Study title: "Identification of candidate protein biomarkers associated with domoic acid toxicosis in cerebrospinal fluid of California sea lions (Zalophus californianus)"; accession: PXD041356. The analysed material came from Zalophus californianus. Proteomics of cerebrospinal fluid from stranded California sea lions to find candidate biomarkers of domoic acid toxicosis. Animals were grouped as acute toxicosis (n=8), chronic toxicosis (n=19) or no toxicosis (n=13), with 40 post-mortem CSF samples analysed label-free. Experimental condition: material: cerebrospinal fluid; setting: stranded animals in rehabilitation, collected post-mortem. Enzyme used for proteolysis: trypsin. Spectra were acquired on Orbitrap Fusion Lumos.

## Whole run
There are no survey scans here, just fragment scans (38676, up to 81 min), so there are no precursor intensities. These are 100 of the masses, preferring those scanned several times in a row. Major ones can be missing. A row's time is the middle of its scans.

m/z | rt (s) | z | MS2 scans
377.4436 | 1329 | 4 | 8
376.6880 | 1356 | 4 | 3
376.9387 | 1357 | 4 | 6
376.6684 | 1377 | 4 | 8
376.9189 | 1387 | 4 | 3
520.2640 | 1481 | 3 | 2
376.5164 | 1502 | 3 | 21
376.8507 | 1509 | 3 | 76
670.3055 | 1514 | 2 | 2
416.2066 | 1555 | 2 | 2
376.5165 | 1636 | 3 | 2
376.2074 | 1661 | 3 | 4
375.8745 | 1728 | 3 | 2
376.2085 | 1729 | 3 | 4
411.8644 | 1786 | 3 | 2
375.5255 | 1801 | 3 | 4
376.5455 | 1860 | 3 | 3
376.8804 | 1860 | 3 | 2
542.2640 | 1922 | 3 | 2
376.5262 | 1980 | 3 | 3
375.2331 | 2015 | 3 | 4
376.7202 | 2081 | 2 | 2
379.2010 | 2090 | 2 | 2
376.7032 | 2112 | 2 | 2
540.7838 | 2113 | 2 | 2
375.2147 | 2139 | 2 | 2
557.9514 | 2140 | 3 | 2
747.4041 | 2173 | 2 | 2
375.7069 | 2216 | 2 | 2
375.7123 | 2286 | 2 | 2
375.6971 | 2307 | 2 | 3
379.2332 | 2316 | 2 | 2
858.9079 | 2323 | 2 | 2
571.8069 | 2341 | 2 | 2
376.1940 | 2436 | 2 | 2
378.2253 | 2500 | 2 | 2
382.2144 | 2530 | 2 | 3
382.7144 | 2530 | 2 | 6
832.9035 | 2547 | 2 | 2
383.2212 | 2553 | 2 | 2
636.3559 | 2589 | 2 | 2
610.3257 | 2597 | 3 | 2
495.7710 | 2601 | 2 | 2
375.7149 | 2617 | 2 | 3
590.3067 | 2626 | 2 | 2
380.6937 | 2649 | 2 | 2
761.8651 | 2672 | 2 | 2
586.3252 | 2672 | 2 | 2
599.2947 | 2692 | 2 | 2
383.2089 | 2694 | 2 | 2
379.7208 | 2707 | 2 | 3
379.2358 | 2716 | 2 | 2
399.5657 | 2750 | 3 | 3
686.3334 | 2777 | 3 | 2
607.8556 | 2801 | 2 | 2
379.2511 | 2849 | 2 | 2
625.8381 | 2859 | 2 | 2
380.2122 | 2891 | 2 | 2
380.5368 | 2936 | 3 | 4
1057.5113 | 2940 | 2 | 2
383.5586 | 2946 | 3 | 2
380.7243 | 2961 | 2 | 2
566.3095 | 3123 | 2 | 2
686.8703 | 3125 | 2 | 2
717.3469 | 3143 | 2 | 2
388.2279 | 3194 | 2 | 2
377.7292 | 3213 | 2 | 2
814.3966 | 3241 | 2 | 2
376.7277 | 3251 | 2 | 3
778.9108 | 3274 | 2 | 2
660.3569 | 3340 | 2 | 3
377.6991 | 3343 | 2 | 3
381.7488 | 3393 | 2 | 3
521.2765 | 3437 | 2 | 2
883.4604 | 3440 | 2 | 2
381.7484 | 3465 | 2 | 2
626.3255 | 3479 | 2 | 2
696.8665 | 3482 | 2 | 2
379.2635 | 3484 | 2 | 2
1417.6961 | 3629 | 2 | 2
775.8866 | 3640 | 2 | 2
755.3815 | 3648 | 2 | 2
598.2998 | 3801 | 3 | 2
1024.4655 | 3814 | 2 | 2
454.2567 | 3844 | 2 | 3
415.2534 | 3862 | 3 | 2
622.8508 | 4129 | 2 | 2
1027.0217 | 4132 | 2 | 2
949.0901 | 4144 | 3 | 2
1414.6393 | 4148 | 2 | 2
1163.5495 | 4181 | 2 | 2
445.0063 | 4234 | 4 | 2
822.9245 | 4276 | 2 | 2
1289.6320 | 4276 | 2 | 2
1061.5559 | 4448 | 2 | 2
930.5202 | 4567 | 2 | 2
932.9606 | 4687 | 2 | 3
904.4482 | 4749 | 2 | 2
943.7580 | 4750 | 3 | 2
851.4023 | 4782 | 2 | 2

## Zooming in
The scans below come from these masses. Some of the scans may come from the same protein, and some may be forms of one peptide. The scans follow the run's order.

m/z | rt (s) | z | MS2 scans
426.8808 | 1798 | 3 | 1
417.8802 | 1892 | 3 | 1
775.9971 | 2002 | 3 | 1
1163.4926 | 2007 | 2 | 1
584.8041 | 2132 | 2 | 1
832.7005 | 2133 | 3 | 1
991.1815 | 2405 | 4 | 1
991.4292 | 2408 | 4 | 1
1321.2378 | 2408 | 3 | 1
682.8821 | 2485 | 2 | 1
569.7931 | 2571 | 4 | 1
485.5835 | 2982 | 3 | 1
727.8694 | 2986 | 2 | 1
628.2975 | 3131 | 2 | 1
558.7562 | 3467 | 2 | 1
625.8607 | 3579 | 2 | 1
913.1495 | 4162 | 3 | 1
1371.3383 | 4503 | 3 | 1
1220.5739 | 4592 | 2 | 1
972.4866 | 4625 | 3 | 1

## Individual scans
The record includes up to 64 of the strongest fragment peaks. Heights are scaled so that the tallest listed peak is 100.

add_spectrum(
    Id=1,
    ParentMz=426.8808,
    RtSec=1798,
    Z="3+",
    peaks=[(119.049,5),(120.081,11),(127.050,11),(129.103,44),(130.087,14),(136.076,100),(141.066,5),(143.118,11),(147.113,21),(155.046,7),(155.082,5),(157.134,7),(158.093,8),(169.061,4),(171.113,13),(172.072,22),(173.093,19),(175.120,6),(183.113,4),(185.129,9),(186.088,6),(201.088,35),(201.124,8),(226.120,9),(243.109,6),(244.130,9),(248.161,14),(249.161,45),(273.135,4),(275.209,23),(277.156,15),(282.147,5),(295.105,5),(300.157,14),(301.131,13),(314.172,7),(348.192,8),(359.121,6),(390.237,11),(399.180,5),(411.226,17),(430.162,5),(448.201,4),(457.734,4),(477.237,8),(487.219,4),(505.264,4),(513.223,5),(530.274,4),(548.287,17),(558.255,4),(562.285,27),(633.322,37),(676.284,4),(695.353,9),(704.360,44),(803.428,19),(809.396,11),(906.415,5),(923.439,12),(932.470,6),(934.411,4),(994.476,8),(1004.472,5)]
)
Identified fragments:
y1 147.113
y2 248.161
y3 411.226
y4 548.287
y5 695.353
y6 809.396
y7 923.439
y8 994.476
b2 171.113
y1-18 129.103
y1-17 130.087
y4-18 530.274
y7-17 906.415
b10-17(2+) 558.255
a2 143.118
internal GNA 243.109
internal NFH 399.180
internal FHY 448.201
internal NNFH 513.223
imm(F) 120.081
imm(Y) 136.076
Interpretation: LGNANNFHYTK
Posterior probability: 99%
From: Unconventional myosin-Va (MYO5A, A0A6J2B883)

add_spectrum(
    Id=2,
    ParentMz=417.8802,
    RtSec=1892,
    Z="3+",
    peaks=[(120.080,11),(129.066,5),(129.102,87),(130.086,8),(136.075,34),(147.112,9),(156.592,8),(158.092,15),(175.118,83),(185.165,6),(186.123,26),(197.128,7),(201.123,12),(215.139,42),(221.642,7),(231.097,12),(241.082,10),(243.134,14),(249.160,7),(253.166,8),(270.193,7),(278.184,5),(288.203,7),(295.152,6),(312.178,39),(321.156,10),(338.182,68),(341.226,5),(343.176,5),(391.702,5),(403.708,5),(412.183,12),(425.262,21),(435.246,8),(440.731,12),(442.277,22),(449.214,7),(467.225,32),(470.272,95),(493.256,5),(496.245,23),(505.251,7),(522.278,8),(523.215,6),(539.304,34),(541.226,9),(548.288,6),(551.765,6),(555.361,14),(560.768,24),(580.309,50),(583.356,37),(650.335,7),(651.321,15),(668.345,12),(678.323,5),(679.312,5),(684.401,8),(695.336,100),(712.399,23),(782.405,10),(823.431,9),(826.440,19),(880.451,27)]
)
Identified fragments:
y1 175.118
y2 338.182
y3 467.225
y4 580.309
y5 695.336
y6 823.431
y7 880.451
y7(2+) 440.731
y8(2+) 505.251
b2 243.134
y1-17 158.092
y2-17 321.156
y3-18 449.214
y6-17(2+) 403.708
y8-18(2+) 496.245
y9-18(2+) 560.768
a2 215.139
internal GK 186.123
imm(Y) 136.075
Interpretation: LEEGKDLEYR
Posterior probability: 99%
From: Unconventional myosin-Va (MYO5A, A0A6J2B883)

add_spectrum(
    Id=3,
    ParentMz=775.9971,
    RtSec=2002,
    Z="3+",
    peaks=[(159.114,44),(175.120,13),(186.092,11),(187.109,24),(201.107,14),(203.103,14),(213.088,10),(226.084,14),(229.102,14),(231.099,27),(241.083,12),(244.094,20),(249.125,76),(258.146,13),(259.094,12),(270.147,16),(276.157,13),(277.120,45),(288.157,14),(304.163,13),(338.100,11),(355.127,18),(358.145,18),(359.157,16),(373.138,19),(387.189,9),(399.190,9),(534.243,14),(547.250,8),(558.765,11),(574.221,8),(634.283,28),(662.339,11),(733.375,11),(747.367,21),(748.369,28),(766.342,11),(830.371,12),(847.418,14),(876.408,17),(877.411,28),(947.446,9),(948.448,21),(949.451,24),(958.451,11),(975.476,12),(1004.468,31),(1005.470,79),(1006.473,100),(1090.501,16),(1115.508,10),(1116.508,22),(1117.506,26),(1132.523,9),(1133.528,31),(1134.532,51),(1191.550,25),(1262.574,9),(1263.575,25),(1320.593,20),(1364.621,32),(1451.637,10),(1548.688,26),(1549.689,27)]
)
Identified fragments:
y2 276.157
y3(2+) 203.103
y4 534.243
y5 662.339
y6 733.375
y7 847.418
y8 975.476
y9 1090.501
y10 1191.550
y11 1320.593
y12 1451.637
y13 1548.688
b2 277.120
y2-18 258.146
y3-18 387.189
y8-17 958.451
y13-17(2+) 766.342
y14-18(2+) 830.371
a2 249.125
internal EEN-18 355.127
internal EPM 358.145
internal EEN 373.138
internal PMETD 574.221
y13 13C 1549.689
Interpretation: FEENEEPMETDQNAKEEEK
Posterior probability: 99%
From: Heat shock 70 kDa protein 4 (HSPA4, A0A6J2E4Q2)
Likely co-fragmented peptide: SVTEQGAELSNEER (2+, m/z 774.86): y1 175.120, b2 187.109, b3 288.157, y2 304.163, y4 547.250, y5 634.283, y6 747.367, y7 876.408, y8 947.446, y9 1004.468, y10 1132.523

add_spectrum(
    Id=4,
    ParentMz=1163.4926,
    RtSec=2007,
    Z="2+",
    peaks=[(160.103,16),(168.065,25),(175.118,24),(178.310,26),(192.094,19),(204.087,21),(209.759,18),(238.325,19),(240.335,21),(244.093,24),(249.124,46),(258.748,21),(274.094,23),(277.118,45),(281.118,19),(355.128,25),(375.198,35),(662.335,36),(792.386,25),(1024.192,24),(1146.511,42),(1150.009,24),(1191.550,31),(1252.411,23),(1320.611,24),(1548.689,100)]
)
The same neutral mass as scan 3, in a different charge state and at about the same time. The peaks in common include scan 3's b2, y5, y10 and y13.
Identified fragments:
y5 662.335
y10 1191.550
y13 1548.689
b2 277.118
a2 249.124
Interpretation: FEENEEPMETDQNAKEEEK
Posterior probability: 90%
From: Heat shock 70 kDa protein 4 (HSPA4, A0A6J2E4Q2)

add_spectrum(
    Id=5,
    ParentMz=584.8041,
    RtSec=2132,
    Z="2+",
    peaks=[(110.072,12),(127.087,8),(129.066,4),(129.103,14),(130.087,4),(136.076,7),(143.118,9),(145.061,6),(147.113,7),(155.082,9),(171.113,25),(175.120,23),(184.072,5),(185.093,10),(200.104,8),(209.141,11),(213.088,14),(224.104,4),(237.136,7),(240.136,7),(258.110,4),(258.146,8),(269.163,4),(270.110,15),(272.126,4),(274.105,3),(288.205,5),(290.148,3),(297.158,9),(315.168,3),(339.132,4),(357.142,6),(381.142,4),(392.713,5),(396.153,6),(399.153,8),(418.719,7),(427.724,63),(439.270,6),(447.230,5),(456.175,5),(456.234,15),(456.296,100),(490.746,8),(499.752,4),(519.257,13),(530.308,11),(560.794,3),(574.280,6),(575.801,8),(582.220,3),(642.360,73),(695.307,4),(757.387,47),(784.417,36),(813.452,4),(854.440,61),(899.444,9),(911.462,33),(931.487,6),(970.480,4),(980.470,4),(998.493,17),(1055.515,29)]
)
Identified fragments:
y1 175.120
y2 288.205
y4 456.296
y6 642.360
y7 757.387
y8 854.440
y8(2+) 427.724
y9 911.462
y9(2+) 456.234
y10 998.493
y10(2+) 499.752
y11 1055.515
b2 171.113
b3 258.146
b4 315.168
y4-17 439.270
y8-18(2+) 418.719
y9-18(2+) 447.230
y10-18(2+) 490.746
y11-18(2+) 519.257
b3-18 240.136
b4-18 297.158
b8-18 695.307
a2 143.118
p-18(2+) 575.801
internal GP-28 127.087
internal GS 145.061
internal GP 155.082
internal PD-28 185.093
internal PD 213.088
internal GPD 270.110
internal SGPD 357.142
internal PDGE 399.153
Interpretation: LGSGPDGEPAIR
Posterior probability: 99%
From: Protein kinase C (PRKCG, A0A6J2EYF8)

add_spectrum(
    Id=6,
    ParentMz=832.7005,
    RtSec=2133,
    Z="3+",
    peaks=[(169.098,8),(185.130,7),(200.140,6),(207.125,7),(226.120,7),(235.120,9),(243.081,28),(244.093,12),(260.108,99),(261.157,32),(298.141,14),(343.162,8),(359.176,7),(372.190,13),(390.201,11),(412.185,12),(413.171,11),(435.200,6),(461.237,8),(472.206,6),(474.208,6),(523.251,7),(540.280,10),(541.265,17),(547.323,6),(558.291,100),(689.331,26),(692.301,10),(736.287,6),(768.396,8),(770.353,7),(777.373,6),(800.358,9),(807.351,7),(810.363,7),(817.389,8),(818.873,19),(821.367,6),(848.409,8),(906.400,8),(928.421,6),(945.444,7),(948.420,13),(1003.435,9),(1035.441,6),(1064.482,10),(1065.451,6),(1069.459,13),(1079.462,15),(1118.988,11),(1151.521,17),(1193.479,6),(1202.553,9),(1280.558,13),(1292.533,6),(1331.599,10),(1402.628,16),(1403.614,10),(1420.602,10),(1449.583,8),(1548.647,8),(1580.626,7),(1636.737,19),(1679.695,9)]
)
Identified fragments:
y2 261.157
y3 390.201
y4 461.237
y5 558.291
y6 689.331
y7 817.389
y8 945.444
y10 1202.553
y11 1331.599
y12 1402.628
y13(2+) 770.353
y14 1636.737
y14(2+) 818.873
y18(2+) 1069.459
y19(2+) 1118.988
b2 260.108
b3 359.176
b4 474.208
b14 1679.695
y3-18 372.190
y5-18 540.280
y5-17 541.265
y7-17 800.358
y8-17 928.421
y14-17(2+) 810.363
y17-17(2+) 1003.435
b2-17 243.081
internal PA 169.098
internal PH-28 207.125
internal PH 235.120
internal DQ 244.093
internal PAE 298.141
internal QVD 343.162
internal PAEN 412.185
internal EPHA 435.200
internal VDQE 472.206
internal PHAEEQ 692.301
Interpretation: MQVDQEEPHAEEQQQMPAENK
Posterior probability: 99%
From: Heat shock 70 kDa protein 4 (HSPA4, A0A6J2E4Q2)

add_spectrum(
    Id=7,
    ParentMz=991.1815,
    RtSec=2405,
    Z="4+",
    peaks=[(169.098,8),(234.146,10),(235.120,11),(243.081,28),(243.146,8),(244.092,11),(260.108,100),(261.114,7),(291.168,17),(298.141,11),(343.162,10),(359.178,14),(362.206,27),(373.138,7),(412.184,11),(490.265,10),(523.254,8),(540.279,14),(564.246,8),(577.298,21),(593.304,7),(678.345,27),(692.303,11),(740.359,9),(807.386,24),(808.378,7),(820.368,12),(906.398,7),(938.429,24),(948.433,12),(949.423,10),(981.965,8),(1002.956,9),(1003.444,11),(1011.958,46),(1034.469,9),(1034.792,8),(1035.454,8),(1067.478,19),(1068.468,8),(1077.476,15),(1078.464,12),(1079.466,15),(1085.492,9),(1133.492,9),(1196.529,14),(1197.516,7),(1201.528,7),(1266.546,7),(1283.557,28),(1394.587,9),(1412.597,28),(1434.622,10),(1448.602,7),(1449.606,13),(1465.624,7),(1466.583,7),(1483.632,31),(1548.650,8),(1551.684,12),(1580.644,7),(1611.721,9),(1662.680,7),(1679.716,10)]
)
Identified fragments:
y2 234.146
y3 291.168
y4 362.206
y5 490.265
y6 577.298
y7 678.345
y8 807.386
y9 938.429
y10 1067.478
y11 1196.529
y12 1283.557
y13 1412.597
y14 1483.632
y15 1611.721
y19(2+) 1011.958
y20(2+) 1077.476
y28(3+) 1034.469
y32(3+) 1201.528
b2 260.108
b3 359.178
b14 1679.716
y13-18 1394.587
y14-18 1465.624
y14-17 1466.583
y19-18(2+) 1002.956
y19-17(2+) 1003.444
y20-18(2+) 1068.468
b2-17 243.081
b14-17 1662.680
b22-17(2+) 1266.546
internal PA 169.098
internal PH 235.120
internal NK 243.146
internal DQ 244.092
internal PAE 298.141
internal QVD 343.162
internal DQE 373.138
internal PAEN 412.184
internal PAENK 540.279
internal PHAEE 564.246
internal PHAEEQ 692.303
Interpretation: MQVDQEEPHAEEQQQMPAENKAESEEMETSQAGSK isolated at M+1
Posterior probability: 90%
Next best: MQVDQEEPHAEEQQQ[Deamidated]MPAENKAESEEMETSQAGSK - 5%
Deamidation and a 13C precursor both add about 1 Da.
From: Heat shock 70 kDa protein 4 (HSPA4, A0A6J2E4Q2)

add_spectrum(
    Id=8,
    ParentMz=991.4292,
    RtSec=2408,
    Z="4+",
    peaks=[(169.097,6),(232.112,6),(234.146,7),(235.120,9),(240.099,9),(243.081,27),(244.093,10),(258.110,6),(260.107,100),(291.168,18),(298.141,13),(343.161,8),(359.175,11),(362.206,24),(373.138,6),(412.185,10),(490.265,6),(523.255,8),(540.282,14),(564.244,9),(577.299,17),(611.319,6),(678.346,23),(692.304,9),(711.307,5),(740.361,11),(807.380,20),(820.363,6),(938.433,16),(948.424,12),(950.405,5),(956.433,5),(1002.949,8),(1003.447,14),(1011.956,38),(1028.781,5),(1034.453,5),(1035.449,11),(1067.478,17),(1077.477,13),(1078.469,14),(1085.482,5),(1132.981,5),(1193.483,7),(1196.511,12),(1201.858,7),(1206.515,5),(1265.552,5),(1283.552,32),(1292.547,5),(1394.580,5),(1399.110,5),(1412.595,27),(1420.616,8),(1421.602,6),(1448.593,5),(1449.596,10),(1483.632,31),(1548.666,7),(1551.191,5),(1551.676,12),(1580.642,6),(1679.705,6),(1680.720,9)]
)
Identified fragments:
y2 234.146
y3 291.168
y4 362.206
y5 490.265
y6 577.299
y7 678.346
y8 807.380
y9 938.433
y10 1067.478
y11 1196.511
y12 1283.552
y13 1412.595
y14 1483.632
y19(2+) 1011.956
y20(2+) 1077.477
y28(2+) 1551.191
y28(3+) 1034.453
b2 260.107
b3 359.175
b14 1679.705
y12-18 1265.552
y13-18 1394.580
y19-18(2+) 1002.949
y19-17(2+) 1003.447
y21-17(2+) 1132.981
b2-17 243.081
a2 232.112
internal PA 169.097
internal PH 235.120
internal QE-18 240.099
internal DQ 244.093
internal QE 258.110
internal PAE 298.141
internal QVD 343.161
internal DQE 373.138
internal PAEN 412.185
internal PAENK 540.282
internal PHAEE 564.244
internal PAENKA 611.319
internal PHAEEQ 692.304
b14 13C 1680.720
Interpretation: MQVDQEEPHAEEQQQMPAENKAESEEMETSQAGSK isolated at M+2
Posterior probability: 70%
Next best: MQVDQEEPHAEEQQQ[Deamidated]MPAENKAESEEMETSQAGSK isolated at M+1 - 15%; MQVDQEEPHAEEQ[Deamidated]QQMPAENKAESEEMETSQAGSK isolated at M+1 - 5%; MQVDQEEPHAEEQQ[Deamidated]QMPAENKAESEEMETSQAGSK isolated at M+1 - 5%
Deamidation and a 13C precursor both add about 1 Da.
From: Heat shock 70 kDa protein 4 (HSPA4, A0A6J2E4Q2)

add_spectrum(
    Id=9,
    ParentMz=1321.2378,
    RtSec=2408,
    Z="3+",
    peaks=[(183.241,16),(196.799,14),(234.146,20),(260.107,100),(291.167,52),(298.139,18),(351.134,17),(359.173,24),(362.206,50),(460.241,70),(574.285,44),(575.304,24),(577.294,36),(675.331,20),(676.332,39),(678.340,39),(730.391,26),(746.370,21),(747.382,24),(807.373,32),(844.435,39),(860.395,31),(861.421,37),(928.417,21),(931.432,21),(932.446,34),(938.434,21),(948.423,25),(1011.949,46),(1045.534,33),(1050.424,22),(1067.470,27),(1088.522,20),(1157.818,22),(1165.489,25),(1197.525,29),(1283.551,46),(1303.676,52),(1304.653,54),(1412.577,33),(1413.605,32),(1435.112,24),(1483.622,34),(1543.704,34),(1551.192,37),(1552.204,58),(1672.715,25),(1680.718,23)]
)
Identified fragments:
y2 234.146
y3 291.167
y4 362.206
y6 577.294
y7 678.340
y8 807.373
y9 938.434
y10 1067.470
y12 1283.551
y13 1412.577
y14 1483.622
y19(2+) 1011.949
y28(2+) 1551.192
b2 260.107
b3 359.173
b10 1165.489
y10-17 1050.424
internal PAE 298.139
Interpretation: MQVDQEEPHAEEQQQMPAENKAESEEMETSQAGSK isolated at M+1
Posterior probability: 85%
From: Heat shock 70 kDa protein 4 (HSPA4, A0A6J2E4Q2)

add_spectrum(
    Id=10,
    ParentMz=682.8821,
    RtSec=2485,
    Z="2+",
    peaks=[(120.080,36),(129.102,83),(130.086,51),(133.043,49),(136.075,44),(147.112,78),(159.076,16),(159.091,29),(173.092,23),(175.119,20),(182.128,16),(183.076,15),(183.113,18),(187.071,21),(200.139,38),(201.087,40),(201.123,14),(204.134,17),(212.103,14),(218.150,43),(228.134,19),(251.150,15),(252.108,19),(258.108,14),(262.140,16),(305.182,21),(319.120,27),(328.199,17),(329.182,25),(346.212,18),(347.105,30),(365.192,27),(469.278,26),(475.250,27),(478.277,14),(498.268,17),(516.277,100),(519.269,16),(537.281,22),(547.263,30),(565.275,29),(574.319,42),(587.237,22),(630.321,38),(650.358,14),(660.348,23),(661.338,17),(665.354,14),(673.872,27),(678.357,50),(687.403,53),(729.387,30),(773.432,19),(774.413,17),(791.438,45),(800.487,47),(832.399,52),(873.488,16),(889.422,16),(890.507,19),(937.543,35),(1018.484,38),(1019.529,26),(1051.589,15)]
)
Identified fragments:
y1 147.112
y2 218.150
y3 346.212
y4 475.250
y5 574.319
y6 687.403
y7 800.487
y8 937.543
y8(2+) 469.278
y9 1051.589
b2 201.087
b5 565.275
b6 678.357
b7 791.438
b8 890.507
y1-18 129.102
y1-17 130.086
y2-18 200.139
y2-17 201.123
y3-18 328.199
y3-17 329.182
b2-18 183.076
b5-18 547.263
b6-18 660.348
b7-18 773.432
b7-17 774.413
b8-17 873.488
a2 173.092
a5 537.281
a6 650.358
p-18(2+) 673.872
internal LN 228.134
internal HL 251.150
internal NH 252.108
internal EQ 258.108
internal LNH 365.192
internal LNHL 478.277
Interpretation: EALNHLIVEQAK
Posterior probability: 99%
From: Unconventional myosin-Va (MYO5A, A0A6J2B883)

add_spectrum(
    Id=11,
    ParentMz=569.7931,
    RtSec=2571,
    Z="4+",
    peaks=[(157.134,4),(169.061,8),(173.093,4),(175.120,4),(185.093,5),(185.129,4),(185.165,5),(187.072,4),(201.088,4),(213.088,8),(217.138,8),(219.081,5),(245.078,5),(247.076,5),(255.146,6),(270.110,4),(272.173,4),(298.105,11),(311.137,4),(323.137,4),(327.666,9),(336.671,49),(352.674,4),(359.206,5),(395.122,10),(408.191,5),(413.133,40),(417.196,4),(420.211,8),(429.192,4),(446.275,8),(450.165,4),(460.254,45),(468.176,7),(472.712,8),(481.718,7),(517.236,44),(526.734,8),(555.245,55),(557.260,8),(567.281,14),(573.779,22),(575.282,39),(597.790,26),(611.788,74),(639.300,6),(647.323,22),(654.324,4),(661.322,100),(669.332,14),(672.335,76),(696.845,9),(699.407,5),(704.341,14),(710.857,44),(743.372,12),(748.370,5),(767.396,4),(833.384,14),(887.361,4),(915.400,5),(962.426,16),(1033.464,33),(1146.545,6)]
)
Identified fragments:
y1 175.120
y2 272.173
y3 359.206
y4 460.254
y5 575.282
y6 672.335
y6(2+) 336.671
y7 743.372
b4 429.192
b9 915.400
b10(2+) 526.734
b11(2+) 555.245
b12(2+) 611.788
b12(3+) 408.191
b13(2+) 661.322
b14(2+) 710.857
b15(2+) 767.396
y2-17 255.146
y6-18 654.324
y6-18(2+) 327.666
internal IA-28 157.134
internal SP 185.093
internal IA 185.129
internal PD 213.088
Interpretation: AGYHQAASEHGLVVIAPDTSPR
Posterior probability: 99%
From: S-formylglutathione hydrolase (ESD, A0A6J2CPE7)
Likely co-fragmented peptide: EGEDMIAEEHFGSEK (3+, m/z 569.91): b2 187.072, y4 420.211, y5 567.281, y6 704.341, y7 833.384, y8 962.426, y9 1033.464, y10 1146.545

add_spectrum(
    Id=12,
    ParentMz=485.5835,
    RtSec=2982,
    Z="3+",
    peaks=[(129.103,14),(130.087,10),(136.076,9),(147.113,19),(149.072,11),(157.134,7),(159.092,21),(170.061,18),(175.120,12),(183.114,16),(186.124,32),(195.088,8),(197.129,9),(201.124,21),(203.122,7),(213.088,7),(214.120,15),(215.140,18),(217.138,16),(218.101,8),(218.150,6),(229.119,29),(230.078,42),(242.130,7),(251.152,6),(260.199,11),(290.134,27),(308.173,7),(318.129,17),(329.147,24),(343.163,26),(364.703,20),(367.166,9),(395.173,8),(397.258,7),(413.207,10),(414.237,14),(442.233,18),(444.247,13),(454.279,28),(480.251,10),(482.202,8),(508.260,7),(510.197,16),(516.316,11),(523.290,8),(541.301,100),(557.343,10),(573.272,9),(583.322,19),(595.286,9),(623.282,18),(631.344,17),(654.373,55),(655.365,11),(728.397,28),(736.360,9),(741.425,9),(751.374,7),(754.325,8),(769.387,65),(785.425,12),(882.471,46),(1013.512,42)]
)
Identified fragments:
y1 147.113
y2 260.199
y3 397.258
y4 454.279
y5 583.322
y7 769.387
y8 882.471
y9 1013.512
b2 229.119
b3 343.163
b4 442.233
b5 573.272
y1-18 129.103
y1-17 130.087
y7-18 751.374
a2 201.124
a4 414.237
internal GHI 308.173
internal DNV 329.147
Interpretation: LDNVMLDAEGHIK
Posterior probability: 99%
From: Protein kinase C (PRKCG, A0A6J2EYF8)

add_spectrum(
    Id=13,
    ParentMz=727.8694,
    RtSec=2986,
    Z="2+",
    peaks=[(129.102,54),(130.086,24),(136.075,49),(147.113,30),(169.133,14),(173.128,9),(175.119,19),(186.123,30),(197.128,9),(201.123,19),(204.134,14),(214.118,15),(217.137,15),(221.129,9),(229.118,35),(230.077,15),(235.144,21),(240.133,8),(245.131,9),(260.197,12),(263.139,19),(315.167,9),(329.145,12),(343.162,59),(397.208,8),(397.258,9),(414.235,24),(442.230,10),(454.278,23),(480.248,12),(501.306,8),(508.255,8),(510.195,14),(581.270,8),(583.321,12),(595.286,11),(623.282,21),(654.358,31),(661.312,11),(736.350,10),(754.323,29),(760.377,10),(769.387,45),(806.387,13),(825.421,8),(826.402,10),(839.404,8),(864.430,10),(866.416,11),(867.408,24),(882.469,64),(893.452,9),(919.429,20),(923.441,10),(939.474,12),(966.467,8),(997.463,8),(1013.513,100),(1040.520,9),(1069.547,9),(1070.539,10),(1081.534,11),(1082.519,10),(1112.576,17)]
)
The same neutral mass as scan 12, in a different charge state and at about the same time. The peaks in common include scan 12's y1, y2, y3, y4, y5, y7, y8 and y9.
Identified fragments:
y1 147.113
y2 260.197
y3 397.258
y4 454.278
y5 583.321
y6 654.358
y7 769.387
y8 882.469
y9 1013.513
y10 1112.576
b2 229.118
b3 343.162
b4 442.230
y1-18 129.102
y1-17 130.086
a2 201.123
a3 315.167
a4 414.235
internal NV-28 186.123
internal NV 214.118
internal ML-28 217.137
internal DN 230.077
internal ML 245.131
internal DNV 329.145
Interpretation: LDNVMLDAEGHIK
Posterior probability: 99%
From: Protein kinase C (PRKCG, A0A6J2EYF8)

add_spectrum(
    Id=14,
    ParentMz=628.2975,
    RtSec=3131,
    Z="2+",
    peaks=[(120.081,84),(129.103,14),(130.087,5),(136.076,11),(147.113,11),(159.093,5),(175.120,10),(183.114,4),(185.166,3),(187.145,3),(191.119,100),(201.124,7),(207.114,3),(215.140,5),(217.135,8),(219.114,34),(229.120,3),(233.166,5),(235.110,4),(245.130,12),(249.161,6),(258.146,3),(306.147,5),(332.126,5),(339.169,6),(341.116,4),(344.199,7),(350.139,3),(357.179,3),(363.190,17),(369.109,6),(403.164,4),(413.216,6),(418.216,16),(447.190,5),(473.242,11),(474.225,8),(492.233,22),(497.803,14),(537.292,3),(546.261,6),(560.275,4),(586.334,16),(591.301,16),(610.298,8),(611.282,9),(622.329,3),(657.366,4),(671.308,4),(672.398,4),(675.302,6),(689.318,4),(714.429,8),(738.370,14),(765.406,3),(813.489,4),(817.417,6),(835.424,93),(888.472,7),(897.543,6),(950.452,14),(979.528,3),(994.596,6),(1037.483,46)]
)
Identified fragments:
y1 147.113
y3 363.190
y4 492.233
y5 591.301
y6 738.370
y7 835.424
y7(2+) 418.216
y8 950.452
y9 1037.483
b2 219.114
b3 306.147
y1-18 129.103
y1-17 130.087
y2-18 258.146
y4-18 474.225
y7-18 817.417
b4-18 403.164
a2 191.119
internal VE-28 201.124
internal FS-28 207.114
internal PF-28 217.135
internal VE 229.120
internal FS 235.110
internal PF 245.130
internal FSD-18 332.126
internal PFV 344.199
internal FSD 350.139
internal FSDP 447.190
internal PFVE 473.242
internal PFVES 560.275
internal PFVESE 689.318
imm(F) 120.081
Interpretation: AFSDPFVESEK
Posterior probability: 99%
From: Heat shock 70 kDa protein 4 (HSPA4, A0A6J2E4Q2)

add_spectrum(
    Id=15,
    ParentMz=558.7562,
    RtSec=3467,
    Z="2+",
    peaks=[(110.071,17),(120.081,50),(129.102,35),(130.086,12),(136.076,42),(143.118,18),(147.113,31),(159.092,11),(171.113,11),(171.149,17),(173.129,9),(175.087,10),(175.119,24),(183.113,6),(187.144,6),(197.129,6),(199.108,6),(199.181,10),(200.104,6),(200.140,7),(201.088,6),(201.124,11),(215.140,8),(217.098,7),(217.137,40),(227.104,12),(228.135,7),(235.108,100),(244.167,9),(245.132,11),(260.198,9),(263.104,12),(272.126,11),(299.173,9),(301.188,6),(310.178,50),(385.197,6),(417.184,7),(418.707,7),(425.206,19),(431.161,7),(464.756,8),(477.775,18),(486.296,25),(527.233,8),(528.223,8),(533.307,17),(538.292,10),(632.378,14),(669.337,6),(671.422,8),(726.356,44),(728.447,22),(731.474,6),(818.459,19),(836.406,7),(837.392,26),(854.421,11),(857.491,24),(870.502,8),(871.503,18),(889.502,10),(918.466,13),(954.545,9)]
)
Identified fragments:
y1 147.113
y2 310.178
y3 425.206
y4 538.292
y5 669.337
y6 726.356
y7 854.421
b2 263.104
y1-18 129.102
y1-17 130.086
y7-18 836.406
y7-17 837.392
y7-18(2+) 418.707
b4-17 431.161
a2 235.108
internal ML-28 217.137
internal ML 245.132
internal GMLD 417.184
imm(F) 120.081
imm(Y) 136.076
Interpretation: DFQGMLDYK
Posterior probability: 99%
From: Unconventional myosin-Va (MYO5A, A0A6J2B883)

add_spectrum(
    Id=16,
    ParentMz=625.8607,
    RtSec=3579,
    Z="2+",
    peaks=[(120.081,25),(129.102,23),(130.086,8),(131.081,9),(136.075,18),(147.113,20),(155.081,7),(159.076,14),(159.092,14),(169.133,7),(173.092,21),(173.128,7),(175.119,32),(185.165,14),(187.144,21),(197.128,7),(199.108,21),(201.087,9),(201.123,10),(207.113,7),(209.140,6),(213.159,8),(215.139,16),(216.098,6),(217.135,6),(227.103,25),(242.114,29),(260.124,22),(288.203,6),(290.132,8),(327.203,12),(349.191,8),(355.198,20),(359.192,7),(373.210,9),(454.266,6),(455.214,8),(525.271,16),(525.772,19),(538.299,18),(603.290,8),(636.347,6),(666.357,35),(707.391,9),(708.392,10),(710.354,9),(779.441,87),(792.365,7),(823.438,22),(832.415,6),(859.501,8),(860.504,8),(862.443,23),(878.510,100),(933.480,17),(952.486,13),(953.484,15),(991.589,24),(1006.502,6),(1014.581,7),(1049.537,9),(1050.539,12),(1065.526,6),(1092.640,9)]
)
Identified fragments:
y1 175.119
y2 288.203
y4 538.299
y5 666.357
y6 779.441
y7 878.510
y8 991.589
y9 1092.640
b2 159.076
b3 260.124
b4 373.210
y7-18 860.504
b3-18 242.114
b4-18 355.198
b5-18 454.266
a2 131.081
internal AT-18 155.081
internal AT 173.092
internal IV-28 185.165
internal TI-28 187.144
internal TI-18 197.128
internal IV 213.159
internal TI 215.139
internal QS 216.098
imm(Y) 136.075
Interpretation: SATIVLQSYLR
Posterior probability: 99%
From: Unconventional myosin-Va (MYO5A, A0A6J2B883)
Likely co-fragmented peptide: AEPELDFVAMK (2+, m/z 625.31): y1 147.113, b2 201.087, y3 349.191, y6 710.354, y7 823.438, y8 952.486, y9 1049.537

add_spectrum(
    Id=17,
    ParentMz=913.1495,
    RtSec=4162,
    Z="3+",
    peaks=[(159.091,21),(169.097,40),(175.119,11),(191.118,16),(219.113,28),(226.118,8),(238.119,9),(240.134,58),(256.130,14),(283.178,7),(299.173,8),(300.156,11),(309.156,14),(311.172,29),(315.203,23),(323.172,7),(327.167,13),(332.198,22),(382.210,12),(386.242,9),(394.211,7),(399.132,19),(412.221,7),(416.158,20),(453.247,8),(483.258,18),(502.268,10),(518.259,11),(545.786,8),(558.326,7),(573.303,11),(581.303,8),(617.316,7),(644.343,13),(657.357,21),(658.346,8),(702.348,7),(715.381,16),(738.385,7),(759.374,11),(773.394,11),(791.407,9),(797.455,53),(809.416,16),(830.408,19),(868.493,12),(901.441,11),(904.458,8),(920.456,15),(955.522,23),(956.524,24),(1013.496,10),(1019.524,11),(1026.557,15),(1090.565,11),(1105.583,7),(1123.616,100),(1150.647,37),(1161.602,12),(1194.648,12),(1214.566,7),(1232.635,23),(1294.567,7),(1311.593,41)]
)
Identified fragments:
y3 315.203
y4 386.242
y6 558.326
y9 797.455
y10 868.493
y11 955.522
y12 1026.557
y13 1123.616
y14 1194.648
b2 219.113
b3 332.198
b5 518.259
b7 702.348
b9 920.456
b10 1019.524
b11 1090.565
b12 1161.602
b13 1232.635
a2 191.118
internal PSA-18 238.119
internal AAP 240.134
internal PSA 256.130
internal LAD 300.156
internal AAAP 311.172
internal APAS 327.167
internal PAAAA 382.210
internal PAATA 412.221
internal PAATAA 483.258
internal PSAFV 502.268
internal PSAFVA 573.303
y11 13C 956.524
Interpretation: AFLADPSAFVAAAPAAAAPASAPAATAAPAK isolated at M+1
Posterior probability: 99%
From: 60S acidic ribosomal protein P0 (RPLP0, A0A6J2BMY0)

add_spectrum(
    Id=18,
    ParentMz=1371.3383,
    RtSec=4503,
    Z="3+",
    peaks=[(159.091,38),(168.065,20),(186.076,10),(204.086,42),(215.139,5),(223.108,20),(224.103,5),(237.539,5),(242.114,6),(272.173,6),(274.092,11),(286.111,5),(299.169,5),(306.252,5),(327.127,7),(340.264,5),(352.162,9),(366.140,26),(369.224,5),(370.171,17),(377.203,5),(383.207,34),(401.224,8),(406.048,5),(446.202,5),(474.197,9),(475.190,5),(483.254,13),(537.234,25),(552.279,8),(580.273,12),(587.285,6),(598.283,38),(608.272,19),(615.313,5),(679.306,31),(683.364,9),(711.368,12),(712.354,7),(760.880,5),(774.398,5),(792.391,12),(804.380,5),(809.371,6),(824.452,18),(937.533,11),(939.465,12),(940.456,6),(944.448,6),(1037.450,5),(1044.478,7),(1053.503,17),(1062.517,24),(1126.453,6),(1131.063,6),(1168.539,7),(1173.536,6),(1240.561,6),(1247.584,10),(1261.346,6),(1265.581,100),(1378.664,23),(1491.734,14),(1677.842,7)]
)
Identified fragments:
y3 377.203
y4 537.234
y5 608.272
y6 679.306
y7 792.391
y8 939.465
y9 1053.503
y10 1168.539
y11 1265.581
y12 1378.664
y13 1491.734
y11-18 1247.584
y22-17(2+) 1240.561
b5-18 474.197
a2 223.108
internal PGS-18 224.103
internal PGS 242.114
internal GQL 299.169
internal PDN 327.127
internal PGSQ 370.171
internal PGSQL 483.254
internal PDNFI 587.285
internal PGSQLD 598.283
Interpretation: SYPGSQLDILIDQGKDDQFLSDGQLLPDNFIAAC[Carbamidomethyl]TEK
Posterior probability: 90%
From: S-formylglutathione hydrolase (ESD, A0A6J2CPE7)

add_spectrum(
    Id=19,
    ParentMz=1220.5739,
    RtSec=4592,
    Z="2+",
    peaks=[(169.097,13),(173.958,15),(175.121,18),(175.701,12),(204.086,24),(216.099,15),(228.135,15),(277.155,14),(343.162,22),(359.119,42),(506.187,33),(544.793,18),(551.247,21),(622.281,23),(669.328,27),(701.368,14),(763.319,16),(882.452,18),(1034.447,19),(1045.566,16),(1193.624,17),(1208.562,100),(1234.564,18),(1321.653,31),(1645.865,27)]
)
Identified fragments:
y5 551.247
y6 622.281
y8 882.452
y11 1208.562
y12 1321.653
b3 359.119
b4 506.187
Interpretation: DDQFLSDGQLLPDNFIAACTEK
Posterior probability: 90%
From: S-formylglutathione hydrolase (ESD, A0A6J2CPE7)

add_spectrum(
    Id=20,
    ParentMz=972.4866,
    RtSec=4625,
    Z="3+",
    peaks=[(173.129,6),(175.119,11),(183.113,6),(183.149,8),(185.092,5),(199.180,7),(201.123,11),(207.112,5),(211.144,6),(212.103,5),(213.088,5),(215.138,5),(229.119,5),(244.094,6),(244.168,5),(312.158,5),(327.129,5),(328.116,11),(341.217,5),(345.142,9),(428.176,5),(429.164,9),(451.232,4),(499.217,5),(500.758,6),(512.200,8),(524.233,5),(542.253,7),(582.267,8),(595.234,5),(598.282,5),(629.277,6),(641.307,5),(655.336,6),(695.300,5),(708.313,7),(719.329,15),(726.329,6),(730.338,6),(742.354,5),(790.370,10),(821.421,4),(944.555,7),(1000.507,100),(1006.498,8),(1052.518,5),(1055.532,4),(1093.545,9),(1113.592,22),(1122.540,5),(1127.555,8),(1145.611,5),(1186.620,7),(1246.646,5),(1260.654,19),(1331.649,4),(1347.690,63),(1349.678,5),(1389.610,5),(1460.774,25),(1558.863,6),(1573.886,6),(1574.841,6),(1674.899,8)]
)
Identified fragments:
y1 175.119
y3 451.232
y4 582.267
y5 719.329
y6 790.370
y8 1000.507
y8(2+) 500.758
y9 1113.592
y10 1260.654
y11 1347.690
y12 1460.774
y13 1573.886
y14 1674.899
y19(2+) 1093.545
b2 201.123
b7 730.338
b2-18 183.113
b3-18 312.158
b6-18 598.282
a2 173.129
internal LP-28 183.149
internal PS 185.092
internal LP 211.144
internal NP 212.103
internal PD 213.088
internal TL 215.138
internal EN 244.094
internal TEN-18 327.129
internal PDD 328.116
internal TEN 345.142
internal PDDT 429.164
internal PSPDD 512.200
Interpretation: VTENTANPSPDDTLISFLPLAHMFER
Posterior probability: 99%
From: Long-chain-fatty-acid--CoA ligase (ACSL1, A0A6J2DHB3)

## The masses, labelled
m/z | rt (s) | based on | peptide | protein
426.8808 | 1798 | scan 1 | LGNANNFHYTK | MYO5A
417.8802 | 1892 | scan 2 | LEEGKDLEYR | MYO5A
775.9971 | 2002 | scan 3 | FEENEEPMETDQNAKEEEK | HSPA4
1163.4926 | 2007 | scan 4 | FEENEEPMETDQNAKEEEK | HSPA4
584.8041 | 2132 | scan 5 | LGSGPDGEPAIR | PRKCG
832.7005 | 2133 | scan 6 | MQVDQEEPHAEEQQQMPAENK | HSPA4
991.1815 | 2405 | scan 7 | MQVDQEEPHAEEQQQMPAENKAESEEMETSQAGSK isolated at M+1 | HSPA4
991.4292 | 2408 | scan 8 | MQVDQEEPHAEEQQQMPAENKAESEEMETSQAGSK isolated at M+2 (uncertain) | HSPA4
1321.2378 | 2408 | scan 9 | MQVDQEEPHAEEQQQMPAENKAESEEMETSQAGSK isolated at M+1 | HSPA4
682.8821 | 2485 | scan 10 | EALNHLIVEQAK | MYO5A
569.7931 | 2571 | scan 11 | AGYHQAASEHGLVVIAPDTSPR | ESD
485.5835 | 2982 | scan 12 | LDNVMLDAEGHIK | PRKCG
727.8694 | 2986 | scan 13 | LDNVMLDAEGHIK | PRKCG
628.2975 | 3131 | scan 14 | AFSDPFVESEK | HSPA4
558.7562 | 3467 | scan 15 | DFQGMLDYK | MYO5A
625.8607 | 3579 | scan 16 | SATIVLQSYLR | MYO5A
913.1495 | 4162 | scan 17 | AFLADPSAFVAAAPAAAAPASAPAATAAPAK isolated at M+1 | RPLP0
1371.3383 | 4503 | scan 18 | SYPGSQLDILIDQGKDDQFLSDGQLLPDNFIAAC[Carbamidomethyl]TEK | ESD
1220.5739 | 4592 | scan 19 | DDQFLSDGQLLPDNFIAACTEK | ESD
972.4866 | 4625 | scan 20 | VTENTANPSPDDTLISFLPLAHMFER | ACSL1

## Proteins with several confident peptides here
- Scans 1, 2, 10, 15 and 16: 5 peptides of Unconventional myosin-Va (MYO5A, A0A6J2B883). These scans cover residues 42-51, 279-289, 839-849, 1039-1050 and 1497-1505 of its 1880 residues.
- Scans 3, 4, 6, 7, 8, 9 and 14: 4 peptides of Heat shock 70 kDa protein 4 (HSPA4, A0A6J2E4Q2). These scans cover residues 74-84 and 503-556 of its 838 residues.
- Scans 5, 12 and 13: 2 peptides of Protein kinase C (PRKCG, A0A6J2EYF8). These scans cover residues 483-495 and 598-609 of its 697 residues.
- Scans 11, 18 and 19: 3 peptides of S-formylglutathione hydrolase (ESD, A0A6J2CPE7). These scans cover residues 65-86 and 210-246 of its 282 residues.